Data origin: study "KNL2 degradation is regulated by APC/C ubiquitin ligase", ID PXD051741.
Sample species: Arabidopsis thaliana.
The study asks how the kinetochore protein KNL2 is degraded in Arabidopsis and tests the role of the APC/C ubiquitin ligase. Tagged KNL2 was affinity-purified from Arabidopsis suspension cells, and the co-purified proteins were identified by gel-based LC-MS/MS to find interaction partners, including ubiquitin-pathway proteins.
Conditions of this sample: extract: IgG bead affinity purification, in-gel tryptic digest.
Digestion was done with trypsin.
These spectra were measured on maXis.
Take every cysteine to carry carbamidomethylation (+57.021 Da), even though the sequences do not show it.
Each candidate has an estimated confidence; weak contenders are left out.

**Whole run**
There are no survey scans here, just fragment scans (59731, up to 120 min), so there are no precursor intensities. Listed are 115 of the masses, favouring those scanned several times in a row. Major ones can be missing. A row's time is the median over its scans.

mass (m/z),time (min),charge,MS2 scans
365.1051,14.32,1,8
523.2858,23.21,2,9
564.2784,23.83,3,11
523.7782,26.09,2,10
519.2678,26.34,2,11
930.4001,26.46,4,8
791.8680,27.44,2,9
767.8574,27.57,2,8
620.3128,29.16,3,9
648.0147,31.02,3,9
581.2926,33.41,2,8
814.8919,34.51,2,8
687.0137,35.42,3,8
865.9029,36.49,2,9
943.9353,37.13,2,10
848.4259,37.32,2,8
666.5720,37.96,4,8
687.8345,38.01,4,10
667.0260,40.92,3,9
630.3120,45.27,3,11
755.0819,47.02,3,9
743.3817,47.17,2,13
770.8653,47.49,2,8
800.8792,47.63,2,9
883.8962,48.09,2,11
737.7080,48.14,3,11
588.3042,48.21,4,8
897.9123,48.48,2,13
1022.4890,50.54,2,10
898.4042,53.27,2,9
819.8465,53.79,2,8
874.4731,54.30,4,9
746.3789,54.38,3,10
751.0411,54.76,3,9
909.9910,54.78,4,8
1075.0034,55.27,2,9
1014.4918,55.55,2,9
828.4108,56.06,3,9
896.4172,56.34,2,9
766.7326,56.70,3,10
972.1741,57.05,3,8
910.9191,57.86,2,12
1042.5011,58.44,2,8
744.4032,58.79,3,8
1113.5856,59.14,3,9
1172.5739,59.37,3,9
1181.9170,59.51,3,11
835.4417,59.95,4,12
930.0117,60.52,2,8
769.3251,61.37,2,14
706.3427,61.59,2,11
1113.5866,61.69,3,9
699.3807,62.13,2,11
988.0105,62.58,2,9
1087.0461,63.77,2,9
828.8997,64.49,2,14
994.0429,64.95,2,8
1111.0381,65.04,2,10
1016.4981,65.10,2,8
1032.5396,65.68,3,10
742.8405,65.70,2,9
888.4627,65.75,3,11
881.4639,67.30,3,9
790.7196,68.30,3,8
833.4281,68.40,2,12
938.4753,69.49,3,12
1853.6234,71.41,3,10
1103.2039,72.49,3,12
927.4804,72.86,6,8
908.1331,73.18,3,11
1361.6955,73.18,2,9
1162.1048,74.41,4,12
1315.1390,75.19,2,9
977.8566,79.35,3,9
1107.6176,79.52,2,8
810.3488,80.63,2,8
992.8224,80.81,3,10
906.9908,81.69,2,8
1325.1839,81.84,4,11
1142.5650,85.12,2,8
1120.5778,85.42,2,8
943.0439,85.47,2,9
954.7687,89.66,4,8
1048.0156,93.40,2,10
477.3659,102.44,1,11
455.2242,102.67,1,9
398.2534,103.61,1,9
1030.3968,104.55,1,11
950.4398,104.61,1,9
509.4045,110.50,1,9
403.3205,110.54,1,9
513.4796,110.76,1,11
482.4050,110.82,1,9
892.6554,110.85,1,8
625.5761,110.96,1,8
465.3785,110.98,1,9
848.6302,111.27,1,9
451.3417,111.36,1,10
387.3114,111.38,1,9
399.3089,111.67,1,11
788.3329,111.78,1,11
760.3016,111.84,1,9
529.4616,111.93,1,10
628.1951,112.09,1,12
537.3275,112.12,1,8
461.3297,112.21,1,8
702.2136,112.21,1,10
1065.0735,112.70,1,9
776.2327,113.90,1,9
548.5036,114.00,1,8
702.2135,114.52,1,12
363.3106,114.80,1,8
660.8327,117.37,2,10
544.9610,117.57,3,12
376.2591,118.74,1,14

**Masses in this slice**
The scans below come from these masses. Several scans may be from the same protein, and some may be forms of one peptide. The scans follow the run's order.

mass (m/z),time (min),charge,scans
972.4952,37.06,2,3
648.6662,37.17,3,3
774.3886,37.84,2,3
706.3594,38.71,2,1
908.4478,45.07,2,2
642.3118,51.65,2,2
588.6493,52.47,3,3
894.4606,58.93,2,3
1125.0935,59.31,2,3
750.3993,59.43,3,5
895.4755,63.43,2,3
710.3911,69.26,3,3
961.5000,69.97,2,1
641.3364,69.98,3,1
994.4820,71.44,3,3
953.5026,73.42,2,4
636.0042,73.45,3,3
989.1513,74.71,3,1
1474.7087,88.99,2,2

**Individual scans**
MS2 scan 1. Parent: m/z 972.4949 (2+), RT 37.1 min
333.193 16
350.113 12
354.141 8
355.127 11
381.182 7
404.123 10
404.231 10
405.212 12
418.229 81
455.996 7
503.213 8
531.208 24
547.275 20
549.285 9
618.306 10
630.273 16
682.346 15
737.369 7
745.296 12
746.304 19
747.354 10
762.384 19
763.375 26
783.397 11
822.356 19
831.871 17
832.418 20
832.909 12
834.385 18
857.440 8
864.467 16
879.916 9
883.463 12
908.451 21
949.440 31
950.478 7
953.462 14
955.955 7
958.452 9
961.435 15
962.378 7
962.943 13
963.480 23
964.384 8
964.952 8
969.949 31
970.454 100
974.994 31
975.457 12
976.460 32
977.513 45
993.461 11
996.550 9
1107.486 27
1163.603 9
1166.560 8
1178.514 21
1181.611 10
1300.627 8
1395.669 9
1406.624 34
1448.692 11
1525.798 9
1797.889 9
Peptide call: KGPNVADTVIGEGNTSAWK
Match probability: 0.99
Source protein: Protein transport protein SEC23 F (SEC23F, Q8VXX0)
Ions assigned: 333.19: y2, 404.23: y3, 763.38: y7, 949.44: y9, 1448.69: y14, 908.45: y18(2+), 682.35: b7, 783.40: b8, 1181.61: b12, 1797.89: b18, 864.47: b9-H2O, 1163.60: b12-H2O, 762.38: b16-NH3(2+), 963.48: parent-H2O(2+)

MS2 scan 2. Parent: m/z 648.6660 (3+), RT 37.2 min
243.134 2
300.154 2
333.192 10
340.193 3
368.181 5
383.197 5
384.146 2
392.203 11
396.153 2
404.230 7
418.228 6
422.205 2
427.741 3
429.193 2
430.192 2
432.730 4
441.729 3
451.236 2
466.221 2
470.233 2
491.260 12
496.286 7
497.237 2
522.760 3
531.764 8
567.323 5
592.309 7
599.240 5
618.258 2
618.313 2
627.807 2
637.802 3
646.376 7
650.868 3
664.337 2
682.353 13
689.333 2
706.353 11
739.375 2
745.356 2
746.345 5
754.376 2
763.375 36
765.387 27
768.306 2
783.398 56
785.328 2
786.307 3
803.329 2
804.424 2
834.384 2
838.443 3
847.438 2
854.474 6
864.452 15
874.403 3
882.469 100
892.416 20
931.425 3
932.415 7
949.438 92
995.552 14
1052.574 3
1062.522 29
The same neutral mass as scan 1, in a different charge state and at about the same time. The peaks in common include scan 1's b7, b8, y2, y3, y7 and y9.
Peptide call: KGPNVADTVIGEGNTSAWK
Match probability: 0.99
Source protein: Protein transport protein SEC23 F (SEC23F, Q8VXX0)
Ions assigned: 333.19: y2, 404.23: y3, 491.26: y4, 592.31: y5, 706.35: y6, 763.38: y7, 892.42: y8, 949.44: y9, 1062.52: y10, 531.76: y10(2+), 689.33: y13(2+), 496.29: b5, 567.32: b6, 682.35: b7, 783.40: b8, 392.20: b8(2+), 882.47: b9, 995.55: b10, 1052.57: b11, 745.36: y7-H2O, 746.35: y7-NH3, 874.40: y8-H2O, 931.43: y9-H2O, 932.42: y9-NH3, 466.22: y9-H2O(2+), 522.76: y10-H2O(2+), 664.34: b7-H2O, 765.39: b8-H2O, 383.20: b8-H2O(2+), 864.45: b9-H2O, 432.73: b9-H2O(2+), 854.47: a9, 300.15: internal-IGE, 497.24: internal-PNVAD

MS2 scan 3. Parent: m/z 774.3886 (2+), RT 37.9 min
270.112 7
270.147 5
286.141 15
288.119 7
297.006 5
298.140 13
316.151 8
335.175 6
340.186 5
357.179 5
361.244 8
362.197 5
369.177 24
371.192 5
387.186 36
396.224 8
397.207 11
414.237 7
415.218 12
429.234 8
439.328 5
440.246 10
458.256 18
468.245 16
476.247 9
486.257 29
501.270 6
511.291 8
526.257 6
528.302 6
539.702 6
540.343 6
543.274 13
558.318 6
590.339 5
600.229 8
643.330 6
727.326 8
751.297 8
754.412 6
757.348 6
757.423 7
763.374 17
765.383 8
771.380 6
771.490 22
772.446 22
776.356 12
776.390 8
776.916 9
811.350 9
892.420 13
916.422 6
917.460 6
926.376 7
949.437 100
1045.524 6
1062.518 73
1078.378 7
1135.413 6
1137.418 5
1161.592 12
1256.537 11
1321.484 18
Compared with scan 1, this peptide measures about 396.21 Da lighter. Recurring here: scan 1's y7 and y9. Moved by the same mass: that scan's b7 to 286.14 (b3 here), b8 to 387.19 (b4 here).
Peptide call: VADTVIGEGNTSAWK
Match probability: 0.90
Source protein: Protein transport protein SEC23 F (SEC23F, Q8VXX0)
Ions assigned: 763.37: y7, 892.42: y8, 949.44: y9, 1062.52: y10, 1161.59: y11, 286.14: b3, 387.19: b4, 486.26: b5, 369.18: b4-H2O, 468.25: b5-H2O, 765.38: parent-H2O(2+), 288.12: internal-ADT, 298.14: internal-DTV-H2O, 316.15: internal-DTV, 357.18: internal-IGEG, 429.23: internal-DTVI

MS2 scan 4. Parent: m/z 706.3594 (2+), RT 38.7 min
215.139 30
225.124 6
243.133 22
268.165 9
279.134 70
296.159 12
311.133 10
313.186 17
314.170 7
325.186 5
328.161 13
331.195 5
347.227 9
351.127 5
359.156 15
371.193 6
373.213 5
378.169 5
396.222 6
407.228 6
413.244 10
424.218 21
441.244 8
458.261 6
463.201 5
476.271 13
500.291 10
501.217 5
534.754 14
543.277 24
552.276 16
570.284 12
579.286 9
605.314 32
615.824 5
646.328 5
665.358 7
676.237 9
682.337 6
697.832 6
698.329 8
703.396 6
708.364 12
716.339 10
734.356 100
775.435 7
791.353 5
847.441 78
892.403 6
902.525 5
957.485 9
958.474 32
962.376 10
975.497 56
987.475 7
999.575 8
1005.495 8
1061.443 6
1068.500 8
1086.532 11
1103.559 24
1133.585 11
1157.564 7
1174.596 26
Peptide call: KDDPTSFTLKPY
Match probability: 0.85
Source protein: Protein transport protein SEC23 F (SEC23F, Q8VXX0)
Ions assigned: 279.13: y2, 407.23: y3, 359.16: b3, 791.35: b7, 892.40: b8, 1005.50: b9, 1133.59: b10, 615.82: b11(2+), 987.48: b9-H2O

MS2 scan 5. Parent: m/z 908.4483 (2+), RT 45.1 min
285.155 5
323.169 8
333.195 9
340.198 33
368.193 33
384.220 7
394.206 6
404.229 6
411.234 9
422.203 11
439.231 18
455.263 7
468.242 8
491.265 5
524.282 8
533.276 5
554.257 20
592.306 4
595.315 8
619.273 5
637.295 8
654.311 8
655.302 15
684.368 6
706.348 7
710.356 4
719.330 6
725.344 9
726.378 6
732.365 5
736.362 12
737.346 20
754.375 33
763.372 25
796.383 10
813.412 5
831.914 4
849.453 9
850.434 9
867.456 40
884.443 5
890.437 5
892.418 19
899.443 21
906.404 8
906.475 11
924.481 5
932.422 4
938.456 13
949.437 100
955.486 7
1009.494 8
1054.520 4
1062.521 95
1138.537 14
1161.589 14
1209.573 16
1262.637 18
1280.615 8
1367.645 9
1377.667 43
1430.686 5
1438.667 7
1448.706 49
Compared with scan 1, the neutral mass is about 128.09 Da lighter. The peaks in common include scan 1's y2, y3, y7, y9 and y14. Moved by the same mass: scan 1's b7 to 554.26 (b6 here), b8 to 655.30 (b7 here).
Peptide call: GPNVADTVIGEGNTSAWK
Match probability: 0.99
Source protein: Protein transport protein SEC23 F (SEC23F, Q8VXX0)
Ions assigned: 333.20: y2, 404.23: y3, 491.27: y4, 592.31: y5, 706.35: y6, 763.37: y7, 892.42: y8, 949.44: y9, 1062.52: y10, 1161.59: y11, 1262.64: y12, 1377.67: y13, 1448.71: y14, 368.19: b4, 439.23: b5, 554.26: b6, 655.30: b7, 754.38: b8, 867.46: b9, 924.48: b10, 932.42: y9-NH3, 1430.69: y14-H2O, 422.20: b5-NH3, 637.30: b7-H2O, 736.36: b8-H2O, 737.35: b8-NH3, 849.45: b9-H2O, 850.43: b9-NH3, 906.48: b10-H2O, 340.20: a4, 411.23: a5, 726.38: a8, 899.44: parent-H2O(2+), 285.16: internal-NVA

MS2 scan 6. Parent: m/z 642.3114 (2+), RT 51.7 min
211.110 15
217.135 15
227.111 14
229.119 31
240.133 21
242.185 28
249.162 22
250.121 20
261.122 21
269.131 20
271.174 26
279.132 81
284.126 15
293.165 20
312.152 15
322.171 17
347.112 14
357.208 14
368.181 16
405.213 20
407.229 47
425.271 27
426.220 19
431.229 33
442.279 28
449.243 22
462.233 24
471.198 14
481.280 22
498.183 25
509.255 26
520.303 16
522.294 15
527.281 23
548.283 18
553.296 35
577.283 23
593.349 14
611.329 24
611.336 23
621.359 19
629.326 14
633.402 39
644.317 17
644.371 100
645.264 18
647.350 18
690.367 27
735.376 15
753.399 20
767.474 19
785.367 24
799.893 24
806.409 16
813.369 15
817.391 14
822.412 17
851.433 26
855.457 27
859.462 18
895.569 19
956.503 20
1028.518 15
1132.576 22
Peptide call: DDPTSFTLKPY
Match probability: 0.99
Source protein: Protein transport protein SEC23 F (SEC23F, Q8VXX0)
Ions assigned: 279.13: y2, 407.23: y3, 621.36: y5, 855.46: y7, 956.50: y8, 527.28: y9(2+), 261.12: y2-H2O, 498.18: b5-H2O

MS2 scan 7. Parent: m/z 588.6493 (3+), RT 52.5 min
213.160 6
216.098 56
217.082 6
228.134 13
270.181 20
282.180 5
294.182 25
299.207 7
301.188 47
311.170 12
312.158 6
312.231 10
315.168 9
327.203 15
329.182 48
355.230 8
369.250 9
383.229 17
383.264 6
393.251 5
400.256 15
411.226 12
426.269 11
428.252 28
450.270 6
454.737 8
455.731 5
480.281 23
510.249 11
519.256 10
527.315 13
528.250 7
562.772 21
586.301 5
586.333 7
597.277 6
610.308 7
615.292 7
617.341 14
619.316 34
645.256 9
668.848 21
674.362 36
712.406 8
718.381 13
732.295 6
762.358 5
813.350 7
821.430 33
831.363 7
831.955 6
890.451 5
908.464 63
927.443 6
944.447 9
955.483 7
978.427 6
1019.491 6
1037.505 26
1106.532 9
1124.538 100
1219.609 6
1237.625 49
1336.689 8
Peptide call: TGGLVVLSESFGHSVFK
Match probability: 0.99
Source protein: Protein transport protein SEC23 F (SEC23F, Q8VXX0) (or a close relative)
Ions assigned: 294.18: y2, 393.25: y3, 480.28: y4, 617.34: y5, 674.36: y6, 821.43: y7, 908.46: y8, 454.74: y8(2+), 1037.51: y9, 519.26: y9(2+), 1124.54: y10, 562.77: y10(2+), 1237.63: y11, 619.32: y11(2+), 1336.69: y12, 668.85: y12(2+), 718.38: y13(2+), 831.96: y16(2+), 216.10: b3, 329.18: b4, 428.25: b5, 527.32: b6, 890.45: y8-H2O, 1019.49: y9-H2O, 510.25: y9-H2O(2+), 1106.53: y10-H2O, 1219.61: y11-H2O, 610.31: y11-H2O(2+), 311.17: b4-H2O, 301.19: a4, 400.26: a5, 213.16: internal-LV, 217.08: internal-SE, 228.13: internal-GGL, 270.18: internal-GLV, 312.23: internal-LVV, 327.20: internal-GGLV, 369.25: internal-GLVV

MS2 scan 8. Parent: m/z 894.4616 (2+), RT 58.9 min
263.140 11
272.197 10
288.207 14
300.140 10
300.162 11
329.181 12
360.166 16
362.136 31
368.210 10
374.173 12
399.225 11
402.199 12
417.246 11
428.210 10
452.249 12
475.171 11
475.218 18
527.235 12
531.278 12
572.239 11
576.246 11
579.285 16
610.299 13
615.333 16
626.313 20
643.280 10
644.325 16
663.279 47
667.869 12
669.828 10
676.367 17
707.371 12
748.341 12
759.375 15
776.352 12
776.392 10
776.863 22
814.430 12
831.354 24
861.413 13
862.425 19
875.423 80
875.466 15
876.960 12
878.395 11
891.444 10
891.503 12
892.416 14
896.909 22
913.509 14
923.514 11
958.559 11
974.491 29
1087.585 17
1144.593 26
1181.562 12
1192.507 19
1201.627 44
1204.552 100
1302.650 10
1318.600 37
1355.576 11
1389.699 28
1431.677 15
Peptide call: VAVESTGGLVVLSESFGH
Match probability: 0.99
Source protein: Protein transport protein SEC23 F (SEC23F, Q8VXX0)
Ions assigned: 360.17: y3, 576.25: y5, 663.28: y6, 776.35: y7, 875.42: y8, 974.49: y9, 1087.59: y10, 1144.59: y11, 1201.63: y12, 1302.65: y13, 1389.70: y14, 399.23: b4, 644.33: b7, 814.43: b9, 913.51: b10, 626.31: b7-H2O, 329.18: internal-TGGL

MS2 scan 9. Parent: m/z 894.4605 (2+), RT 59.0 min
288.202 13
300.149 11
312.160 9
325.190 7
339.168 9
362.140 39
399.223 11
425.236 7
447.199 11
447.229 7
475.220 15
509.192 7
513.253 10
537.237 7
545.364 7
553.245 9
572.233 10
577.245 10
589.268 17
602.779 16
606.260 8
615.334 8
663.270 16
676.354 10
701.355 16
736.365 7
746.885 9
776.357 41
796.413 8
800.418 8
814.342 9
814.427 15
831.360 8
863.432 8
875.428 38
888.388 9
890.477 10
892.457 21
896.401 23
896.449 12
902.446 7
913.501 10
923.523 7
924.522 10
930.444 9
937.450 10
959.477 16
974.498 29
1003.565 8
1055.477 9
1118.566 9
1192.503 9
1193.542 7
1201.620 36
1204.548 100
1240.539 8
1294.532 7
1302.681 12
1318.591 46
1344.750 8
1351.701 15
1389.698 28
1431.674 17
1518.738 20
The same precursor as scan 8 and at about the same time. Recurring here: that scan's b9, b10, y6, y7, y8, y9, y12 and y14.
Peptide call: VAVESTGGLVVLSESFGH
Match probability: 0.99
Source protein: Protein transport protein SEC23 F (SEC23F, Q8VXX0)
Ions assigned: 447.20: y4, 663.27: y6, 776.36: y7, 875.43: y8, 974.50: y9, 1201.62: y12, 1302.68: y13, 1389.70: y14, 1518.74: y15, 399.22: b4, 701.36: b8, 814.43: b9, 913.50: b10, 800.42: y16-H2O(2+), 796.41: b9-H2O

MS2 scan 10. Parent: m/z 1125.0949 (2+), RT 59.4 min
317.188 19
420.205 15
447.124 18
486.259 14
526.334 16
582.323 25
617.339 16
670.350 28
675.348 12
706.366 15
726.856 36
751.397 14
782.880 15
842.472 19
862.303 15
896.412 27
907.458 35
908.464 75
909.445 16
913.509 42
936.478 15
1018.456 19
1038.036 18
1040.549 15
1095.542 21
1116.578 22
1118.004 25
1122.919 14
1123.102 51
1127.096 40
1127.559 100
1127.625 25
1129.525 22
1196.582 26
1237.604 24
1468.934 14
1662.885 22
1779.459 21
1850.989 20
Against scan 8, this peptide measures about 461.27 Da heavier. Recurring here: that scan's b10. Moved by the same mass: that scan's y7 to 1237.60 (y11 here), y12 to 1662.89 (y16 here), y14 to 1850.99 (y18 here).
Peptide call: VAVESTGGLVVLSESFGHSVFK
Match probability: 0.90
Source protein: Protein transport protein SEC23 F (SEC23F, Q8VXX0)
Ions assigned: 617.34: y5, 908.46: y8, 1237.60: y11, 1662.89: y16, 1850.99: y18, 486.26: b5, 913.51: b10, 1116.58: parent-NH3(2+)

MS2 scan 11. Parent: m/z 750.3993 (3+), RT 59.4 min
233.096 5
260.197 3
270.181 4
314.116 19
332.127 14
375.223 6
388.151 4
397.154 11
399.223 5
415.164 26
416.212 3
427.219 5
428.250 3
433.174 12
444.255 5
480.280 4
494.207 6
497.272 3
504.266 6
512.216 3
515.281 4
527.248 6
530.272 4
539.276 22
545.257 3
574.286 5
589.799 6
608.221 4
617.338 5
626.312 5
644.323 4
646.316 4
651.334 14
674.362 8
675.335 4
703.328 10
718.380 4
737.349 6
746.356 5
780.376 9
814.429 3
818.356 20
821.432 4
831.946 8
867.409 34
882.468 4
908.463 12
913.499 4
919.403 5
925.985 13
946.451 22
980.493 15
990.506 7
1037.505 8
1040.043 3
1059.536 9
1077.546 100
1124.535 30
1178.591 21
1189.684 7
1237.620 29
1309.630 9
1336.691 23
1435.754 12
The same neutral mass as scan 10, at another charge and at about the same time. The peaks in common include that scan's b10, y5, y8 and y11.
Peptide call: VAVESTGGLVVLSESFGHSVFK
Match probability: 0.99
Source protein: Protein transport protein SEC23 F (SEC23F, Q8VXX0)
Ions assigned: 480.28: y4, 617.34: y5, 674.36: y6, 821.43: y7, 908.46: y8, 1037.51: y9, 1124.54: y10, 1237.62: y11, 1336.69: y12, 1435.75: y13, 718.38: y13(2+), 831.95: y16(2+), 882.47: y17(2+), 925.99: y18(2+), 990.51: y19(2+), 1040.04: y20(2+), 270.18: b3, 399.22: b4, 644.32: b7, 814.43: b9, 913.50: b10, 626.31: b7-H2O

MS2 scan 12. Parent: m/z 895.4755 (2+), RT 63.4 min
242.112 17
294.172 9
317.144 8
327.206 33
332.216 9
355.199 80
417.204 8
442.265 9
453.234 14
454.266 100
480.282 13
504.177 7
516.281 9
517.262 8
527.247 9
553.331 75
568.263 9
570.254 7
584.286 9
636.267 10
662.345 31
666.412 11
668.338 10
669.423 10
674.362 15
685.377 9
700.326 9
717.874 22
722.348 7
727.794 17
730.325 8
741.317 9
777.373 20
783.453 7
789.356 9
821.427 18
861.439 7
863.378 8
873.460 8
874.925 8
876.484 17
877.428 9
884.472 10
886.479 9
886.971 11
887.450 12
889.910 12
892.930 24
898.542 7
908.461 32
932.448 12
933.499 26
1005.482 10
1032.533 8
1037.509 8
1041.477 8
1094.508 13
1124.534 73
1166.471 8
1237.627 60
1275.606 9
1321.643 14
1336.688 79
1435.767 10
Compared with scan 7, the neutral mass is about 26.01 Da heavier. The peaks in common include scan 7's y4, y6, y7, y8, y9, y10, y11 and y12. Moved by the same mass: that scan's b3 to 242.11, b4 to 355.20, b5 to 454.27, b6 to 553.33.
Peptide call: (+26)-TGGLVVLSESFGHSVFK
Match probability: 0.90
Source protein: Protein transport protein SEC23 F (SEC23F, Q8VXX0) (or a close relative)
Ions assigned: 480.28: y4, 674.36: y6, 821.43: y7, 908.46: y8, 1037.51: y9, 1124.53: y10, 1237.63: y11, 1336.69: y12, 1435.77: y13, 242.11: b3, 355.20: b4, 454.27: b5, 553.33: b6, 666.41: b7, 886.48: parent-H2O(2+), 886.97: parent-NH3(2+)

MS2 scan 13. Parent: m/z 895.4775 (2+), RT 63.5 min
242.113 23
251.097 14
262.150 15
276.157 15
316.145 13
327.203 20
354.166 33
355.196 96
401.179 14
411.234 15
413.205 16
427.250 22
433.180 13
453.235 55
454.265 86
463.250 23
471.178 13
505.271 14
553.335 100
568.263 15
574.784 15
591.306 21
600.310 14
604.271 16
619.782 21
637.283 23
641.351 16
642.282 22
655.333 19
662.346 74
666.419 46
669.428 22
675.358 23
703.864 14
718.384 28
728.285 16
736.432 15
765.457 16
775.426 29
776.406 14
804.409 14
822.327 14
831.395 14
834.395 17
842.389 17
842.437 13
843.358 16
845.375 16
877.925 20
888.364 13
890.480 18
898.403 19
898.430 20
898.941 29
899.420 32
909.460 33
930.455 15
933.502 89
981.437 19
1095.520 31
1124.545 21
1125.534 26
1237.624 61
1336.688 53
Peptide call: (+26)-TGGLVVLSESFGHSVFK
Match probability: 0.40
Source protein: Protein transport protein SEC23 F (SEC23F, Q8VXX0) (or a close relative), if the peptide is right
Ions assigned: 1124.55: y10, 1237.62: y11, 1336.69: y12, 718.38: y13(2+), 242.11: b3, 355.20: b4, 454.27: b5, 553.34: b6, 666.42: b7, 463.25: y4-NH3, 600.31: y5-NH3, 804.41: y7-NH3, 327.20: a4

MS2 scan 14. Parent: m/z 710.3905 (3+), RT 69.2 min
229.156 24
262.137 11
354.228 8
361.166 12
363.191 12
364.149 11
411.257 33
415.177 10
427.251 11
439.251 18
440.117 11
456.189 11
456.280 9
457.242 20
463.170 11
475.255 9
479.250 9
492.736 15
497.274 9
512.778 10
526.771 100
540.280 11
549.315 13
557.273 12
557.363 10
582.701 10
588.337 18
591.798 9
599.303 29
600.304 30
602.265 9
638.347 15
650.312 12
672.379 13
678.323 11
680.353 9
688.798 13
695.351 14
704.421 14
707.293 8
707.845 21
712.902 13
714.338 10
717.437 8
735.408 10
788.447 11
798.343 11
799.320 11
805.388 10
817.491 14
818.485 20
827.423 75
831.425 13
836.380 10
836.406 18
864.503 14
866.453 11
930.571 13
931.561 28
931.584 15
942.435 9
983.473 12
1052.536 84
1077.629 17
Peptide call: TLKPYLTLFPQFMFNLR
Match probability: 0.90
Source protein: Protein transport protein SEC23 F (SEC23F, Q8VXX0)
Ions assigned: 549.32: y4, 680.35: y5, 827.42: y6, 1052.54: y8, 526.77: y8(2+), 600.30: y9(2+), 817.49: b7, 930.57: b8, 1077.63: b9, 591.80: y9-NH3(2+), 475.26: internal-PYLT, 588.34: internal-PYLTL, 735.41: internal-PYLTLF

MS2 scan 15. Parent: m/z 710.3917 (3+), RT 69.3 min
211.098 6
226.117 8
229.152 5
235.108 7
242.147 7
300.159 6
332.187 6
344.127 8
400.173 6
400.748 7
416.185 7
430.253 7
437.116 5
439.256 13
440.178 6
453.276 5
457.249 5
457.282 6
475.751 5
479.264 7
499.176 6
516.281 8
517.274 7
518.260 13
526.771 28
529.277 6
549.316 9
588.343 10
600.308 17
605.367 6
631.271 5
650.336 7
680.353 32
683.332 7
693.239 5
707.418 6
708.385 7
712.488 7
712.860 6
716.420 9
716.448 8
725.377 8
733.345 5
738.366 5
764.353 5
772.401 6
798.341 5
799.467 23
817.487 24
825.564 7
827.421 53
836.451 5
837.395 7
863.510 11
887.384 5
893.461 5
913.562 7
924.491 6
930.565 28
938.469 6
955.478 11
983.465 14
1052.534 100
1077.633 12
The same precursor as scan 14 and at about the same time. The peaks in common include scan 14's b8, b9, y4, y5, y6, y8, y8(2+) and y9(2+).
Peptide call: TLKPYLTLFPQFMFNLR
Match probability: 0.99
Source protein: Protein transport protein SEC23 F (SEC23F, Q8VXX0)
Ions assigned: 549.32: y4, 680.35: y5, 827.42: y6, 955.48: y7, 1052.53: y8, 526.77: y8(2+), 600.31: y9(2+), 817.49: b7, 930.57: b8, 1077.63: b9, 518.26: y8-NH3(2+), 836.45: y13-H2O(2+), 799.47: b7-H2O, 226.12: internal-PQ, 588.34: internal-PYLTL

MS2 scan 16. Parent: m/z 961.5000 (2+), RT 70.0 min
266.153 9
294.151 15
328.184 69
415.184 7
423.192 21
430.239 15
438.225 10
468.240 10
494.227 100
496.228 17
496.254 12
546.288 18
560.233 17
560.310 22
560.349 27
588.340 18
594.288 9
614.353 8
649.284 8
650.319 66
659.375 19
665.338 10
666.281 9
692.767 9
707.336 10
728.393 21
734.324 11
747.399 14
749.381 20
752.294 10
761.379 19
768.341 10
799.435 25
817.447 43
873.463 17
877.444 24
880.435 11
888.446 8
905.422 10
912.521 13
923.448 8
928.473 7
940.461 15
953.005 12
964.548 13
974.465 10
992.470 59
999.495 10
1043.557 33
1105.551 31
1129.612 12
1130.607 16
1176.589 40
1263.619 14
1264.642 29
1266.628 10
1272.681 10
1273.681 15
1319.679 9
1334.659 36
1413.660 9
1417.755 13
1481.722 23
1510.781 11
Peptide call: VLDLFASALDQVGVAEM(ox)K
Match probability: 0.99
Source protein: Protein transport protein SEC23 F (SEC23F, Q8VXX0) (or a close relative)
Ions assigned: 294.15: y2, 423.19: y3, 494.23: y4, 650.32: y6, 749.38: y7, 877.44: y8, 992.47: y9, 1105.55: y10, 1176.59: y11, 1263.62: y12, 1334.66: y13, 1481.72: y14, 328.18: b3, 588.34: b5, 659.38: b6, 817.45: b8, 1272.68: b12, 928.47: y9-CH4SO, 974.47: y9-H2O, 728.39: b7-H2O, 799.44: b8-H2O, 912.52: b9-H2O, 1273.68: b12 13C

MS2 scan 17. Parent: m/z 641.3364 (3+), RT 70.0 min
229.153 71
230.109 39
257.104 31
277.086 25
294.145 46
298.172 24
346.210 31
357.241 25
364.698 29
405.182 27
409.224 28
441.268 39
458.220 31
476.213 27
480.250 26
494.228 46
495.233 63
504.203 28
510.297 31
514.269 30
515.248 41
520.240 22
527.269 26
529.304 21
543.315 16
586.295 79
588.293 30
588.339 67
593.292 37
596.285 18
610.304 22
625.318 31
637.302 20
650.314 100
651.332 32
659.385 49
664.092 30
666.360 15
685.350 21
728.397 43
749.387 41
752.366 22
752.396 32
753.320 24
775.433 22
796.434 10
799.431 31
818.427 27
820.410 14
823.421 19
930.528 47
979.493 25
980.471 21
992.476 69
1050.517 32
Same neutral mass as scan 16, in a different charge state and at about the same time. Recurring here: scan 16's b5, b6, y2, y4, y6, y7 and y9.
Peptide call: VLDLFASALDQVGVAEM(ox)K
Match probability: 0.99
Source protein: Protein transport protein SEC23 F (SEC23F, Q8VXX0) (or a close relative)
Ions assigned: 294.15: y2, 494.23: y4, 593.29: y5, 650.31: y6, 749.39: y7, 992.48: y9, 441.27: b4, 588.34: b5, 659.39: b6, 930.53: b9, 405.18: y3-H2O, 476.21: y4-H2O, 728.40: b7-H2O, 799.43: b8-H2O

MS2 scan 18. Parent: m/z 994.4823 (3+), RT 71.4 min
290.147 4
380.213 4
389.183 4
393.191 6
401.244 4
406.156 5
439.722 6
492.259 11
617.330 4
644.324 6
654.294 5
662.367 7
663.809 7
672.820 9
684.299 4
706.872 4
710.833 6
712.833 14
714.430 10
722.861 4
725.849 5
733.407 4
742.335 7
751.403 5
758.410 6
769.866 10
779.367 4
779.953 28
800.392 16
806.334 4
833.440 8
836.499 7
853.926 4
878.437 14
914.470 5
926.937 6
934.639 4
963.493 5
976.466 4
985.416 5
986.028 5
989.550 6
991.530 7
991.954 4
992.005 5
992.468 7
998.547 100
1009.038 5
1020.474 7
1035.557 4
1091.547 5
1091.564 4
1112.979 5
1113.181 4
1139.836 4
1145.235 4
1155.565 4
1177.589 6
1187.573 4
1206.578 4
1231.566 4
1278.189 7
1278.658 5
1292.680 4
Peptide call: QWVDTAVSTENLVQGFDQETAAVVM(ox)AR
Match probability: 0.90
Source protein: Protein transport protein SEC23 F (SEC23F, Q8VXX0)
Ions assigned: 393.19: y3, 492.26: y4, 662.37: y6, 733.41: y7, 963.49: y9, 1091.55: y10, 1206.58: y11, 769.87: y14(2+), 800.39: b7, 1231.57: b11, 684.30: b6-NH3

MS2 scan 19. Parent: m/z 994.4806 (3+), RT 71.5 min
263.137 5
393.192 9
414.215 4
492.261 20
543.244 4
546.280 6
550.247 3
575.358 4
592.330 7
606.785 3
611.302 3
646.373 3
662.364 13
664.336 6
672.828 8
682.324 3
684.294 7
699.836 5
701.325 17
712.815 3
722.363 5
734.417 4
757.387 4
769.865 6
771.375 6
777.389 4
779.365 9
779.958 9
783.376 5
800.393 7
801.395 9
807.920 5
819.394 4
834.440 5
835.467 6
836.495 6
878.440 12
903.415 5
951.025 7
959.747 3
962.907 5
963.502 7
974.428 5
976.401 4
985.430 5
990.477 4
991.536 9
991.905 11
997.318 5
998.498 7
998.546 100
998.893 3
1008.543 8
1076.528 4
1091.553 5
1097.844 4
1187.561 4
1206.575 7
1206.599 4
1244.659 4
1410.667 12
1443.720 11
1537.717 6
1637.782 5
The same precursor as scan 18 and at about the same time. The peaks in common include scan 18's b7, y3, y4, y6, y9, y10, y11 and y14(2+).
Peptide call: QWVDTAVSTENLVQGFDQETAAVVM(ox)AR
Match probability: 0.99
Source protein: Protein transport protein SEC23 F (SEC23F, Q8VXX0)
Ions assigned: 393.19: y3, 492.26: y4, 662.36: y6, 834.44: y8, 963.50: y9, 1091.55: y10, 546.28: y10(2+), 1206.58: y11, 1410.67: y13, 769.87: y14(2+), 1637.78: y15, 819.39: y15(2+), 414.22: b3, 701.33: b6, 800.39: b7, 1443.72: b13, 684.29: b6-NH3, 783.38: b7-NH3

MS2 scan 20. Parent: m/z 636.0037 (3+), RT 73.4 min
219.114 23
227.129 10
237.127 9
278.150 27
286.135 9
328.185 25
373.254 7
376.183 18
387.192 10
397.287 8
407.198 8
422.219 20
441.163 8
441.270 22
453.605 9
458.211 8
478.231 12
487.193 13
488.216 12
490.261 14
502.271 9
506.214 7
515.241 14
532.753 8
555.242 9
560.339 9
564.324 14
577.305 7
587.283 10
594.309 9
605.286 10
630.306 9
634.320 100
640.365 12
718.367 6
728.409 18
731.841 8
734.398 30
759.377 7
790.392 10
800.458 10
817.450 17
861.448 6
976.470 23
Relative to scan 16, this peptide measures about 16.00 Da lighter. The peaks in common include that scan's b3 and b8. Moved by the same mass: scan 16's y2 to 278.15, y3 to 407.20, y4 to 478.23, y6 to 634.32, y8 to 861.45.
Peptide call: VLDLFASALDQVGVAEMK
Match probability: 0.99
Source protein: Protein transport protein SEC23 F (SEC23F, Q8VXX0) (or a close relative)
Ions assigned: 278.15: y2, 407.20: y3, 478.23: y4, 577.31: y5, 634.32: y6, 861.45: y8, 976.47: y9, 328.19: b3, 441.27: b4, 817.45: b8, 422.22: y8-H2O(2+), 728.41: b7-H2O, 376.18: internal-DLF

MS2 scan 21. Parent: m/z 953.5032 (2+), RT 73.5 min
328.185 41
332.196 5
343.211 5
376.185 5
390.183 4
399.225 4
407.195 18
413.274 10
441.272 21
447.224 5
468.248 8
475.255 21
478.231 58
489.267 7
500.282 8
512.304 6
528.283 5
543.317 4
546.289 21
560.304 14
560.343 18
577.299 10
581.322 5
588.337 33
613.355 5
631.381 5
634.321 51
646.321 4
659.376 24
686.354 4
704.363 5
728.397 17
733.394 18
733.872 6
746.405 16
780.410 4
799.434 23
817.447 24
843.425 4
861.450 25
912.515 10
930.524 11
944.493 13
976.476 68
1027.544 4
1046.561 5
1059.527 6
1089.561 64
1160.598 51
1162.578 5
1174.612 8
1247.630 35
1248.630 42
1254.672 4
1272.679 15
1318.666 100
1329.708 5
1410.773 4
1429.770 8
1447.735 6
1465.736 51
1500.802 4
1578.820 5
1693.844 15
Same neutral mass as scan 20, at another charge and at about the same time. Recurring here: that scan's b4, b8, y3, y4, y5, y6, y8 and y9.
Peptide call: VLDLFASALDQVGVAEMK
Match probability: 0.99
Source protein: Protein transport protein SEC23 F (SEC23F, Q8VXX0) (or a close relative)
Ions assigned: 407.20: y3, 478.23: y4, 577.30: y5, 634.32: y6, 733.39: y7, 861.45: y8, 976.48: y9, 1089.56: y10, 1160.60: y11, 1247.63: y12, 1318.67: y13, 1465.74: y14, 1578.82: y15, 1693.84: y16, 328.19: b3, 441.27: b4, 588.34: b5, 659.38: b6, 746.41: b7, 817.45: b8, 930.52: b9, 1272.68: b12, 1329.71: b13, 1447.74: y14-H2O, 728.40: b7-H2O, 799.43: b8-H2O, 912.52: b9-H2O, 1027.54: b10-H2O, 1254.67: b12-H2O, 1410.77: b14-H2O, 413.27: a4, 560.34: a5, 631.38: a6, 944.49: parent-H2O(2+), 332.20: internal-LFA, 376.19: internal-DLF, 447.22: internal-DLFA, 489.27: internal-LDLF, 1248.63: y12 13C

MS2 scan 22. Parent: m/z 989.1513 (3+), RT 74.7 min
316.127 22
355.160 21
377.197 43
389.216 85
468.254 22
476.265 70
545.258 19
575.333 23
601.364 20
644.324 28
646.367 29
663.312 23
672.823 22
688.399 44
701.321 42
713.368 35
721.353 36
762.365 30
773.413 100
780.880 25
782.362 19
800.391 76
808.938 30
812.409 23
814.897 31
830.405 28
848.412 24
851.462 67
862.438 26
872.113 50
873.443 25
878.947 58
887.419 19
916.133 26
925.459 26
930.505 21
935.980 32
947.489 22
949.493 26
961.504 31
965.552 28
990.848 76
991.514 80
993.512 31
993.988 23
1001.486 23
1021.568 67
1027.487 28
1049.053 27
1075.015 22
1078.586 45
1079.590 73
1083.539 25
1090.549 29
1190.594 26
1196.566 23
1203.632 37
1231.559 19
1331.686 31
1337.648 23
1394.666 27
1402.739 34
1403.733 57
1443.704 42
Relative to scan 19, the neutral mass is about 15.99 Da lighter. Shared peaks include that scan's b6, b7 and b13. Shifted by that mass: that scan's y3 to 377.20, y4 to 476.27, y6 to 646.37, y11 to 1190.59, y13 to 1394.67.
Peptide call: QWVDTAVSTENLVQGFDQETAAVVMAR
Match probability: 0.99
Source protein: Protein transport protein SEC23 F (SEC23F, Q8VXX0)
Ions assigned: 377.20: y3, 476.27: y4, 575.33: y5, 646.37: y6, 947.49: y9, 1190.59: y11, 1337.65: y12, 1394.67: y13, 1083.54: y20(2+), 701.32: b6, 800.39: b7, 887.42: b8, 1231.56: b11, 1443.70: b13, 1075.02: y20-NH3(2+)

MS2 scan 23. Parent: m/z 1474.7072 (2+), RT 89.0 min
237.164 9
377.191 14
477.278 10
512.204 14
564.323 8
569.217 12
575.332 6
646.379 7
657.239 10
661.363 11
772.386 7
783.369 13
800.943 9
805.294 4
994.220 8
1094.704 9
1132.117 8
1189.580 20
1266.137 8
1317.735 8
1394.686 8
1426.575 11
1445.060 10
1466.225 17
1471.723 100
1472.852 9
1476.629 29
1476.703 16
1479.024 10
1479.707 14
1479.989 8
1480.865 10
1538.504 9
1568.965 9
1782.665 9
Relative to scan 22, this peptide measures about 17.03 Da lighter. Shared peaks include that scan's y3, y5, y6 and y13. Moved by the same mass: scan 22's b7 to 783.37.
Peptide call: (pyro)-QWVDTAVSTENLVQGFDQETAAVVMAR
Match probability: 0.60
Source protein: Protein transport protein SEC23 F (SEC23F, Q8VXX0), if the peptide is right
Ions assigned: 377.19: y3, 575.33: y5, 646.38: y6, 1394.69: y13, 512.20: b4, 783.37: b7

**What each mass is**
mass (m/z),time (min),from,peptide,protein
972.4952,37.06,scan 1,KGPNVADTVIGEGNTSAWK,SEC23F
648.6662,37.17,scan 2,KGPNVADTVIGEGNTSAWK,SEC23F
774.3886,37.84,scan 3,VADTVIGEGNTSAWK,SEC23F
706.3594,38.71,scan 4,KDDPTSFTLKPY,SEC23F
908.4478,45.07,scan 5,GPNVADTVIGEGNTSAWK,SEC23F
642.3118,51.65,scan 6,DDPTSFTLKPY,SEC23F
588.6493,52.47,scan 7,TGGLVVLSESFGHSVFK,SEC23F (or a close relative)
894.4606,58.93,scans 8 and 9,VAVESTGGLVVLSESFGH,SEC23F
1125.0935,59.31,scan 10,VAVESTGGLVVLSESFGHSVFK,SEC23F
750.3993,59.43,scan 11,VAVESTGGLVVLSESFGHSVFK,SEC23F
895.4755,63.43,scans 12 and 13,(+26)-TGGLVVLSESFGHSVFK,SEC23F (or a close relative)
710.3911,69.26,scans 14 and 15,TLKPYLTLFPQFMFNLR,SEC23F
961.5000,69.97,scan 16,VLDLFASALDQVGVAEM(ox)K,SEC23F (or a close relative)
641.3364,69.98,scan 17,VLDLFASALDQVGVAEM(ox)K,SEC23F (or a close relative)
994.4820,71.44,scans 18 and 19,QWVDTAVSTENLVQGFDQETAAVVM(ox)AR,SEC23F
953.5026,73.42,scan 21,VLDLFASALDQVGVAEMK,SEC23F (or a close relative)
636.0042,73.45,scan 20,VLDLFASALDQVGVAEMK,SEC23F (or a close relative)
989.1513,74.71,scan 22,QWVDTAVSTENLVQGFDQETAAVVMAR,SEC23F
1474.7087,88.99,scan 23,(pyro)-QWVDTAVSTENLVQGFDQETAAVVMAR (uncertain),"SEC23F, if the peptide is right"

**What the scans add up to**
- Scans 1, 2, 3, 4, 5, 6, 7, 8, 9, 10, 11, 12, 14, 15, 16, 17, 18, 19, 20, 21 and 22: 11 peptides of Protein transport protein SEC23 F (SEC23F, Q8VXX0). These scans cover residues 354-393, 438-456, 512-538 and 572-595 of its 772 residues. 2 of the peptides could also come from a close relative. Scans 13 and 23 may belong here too.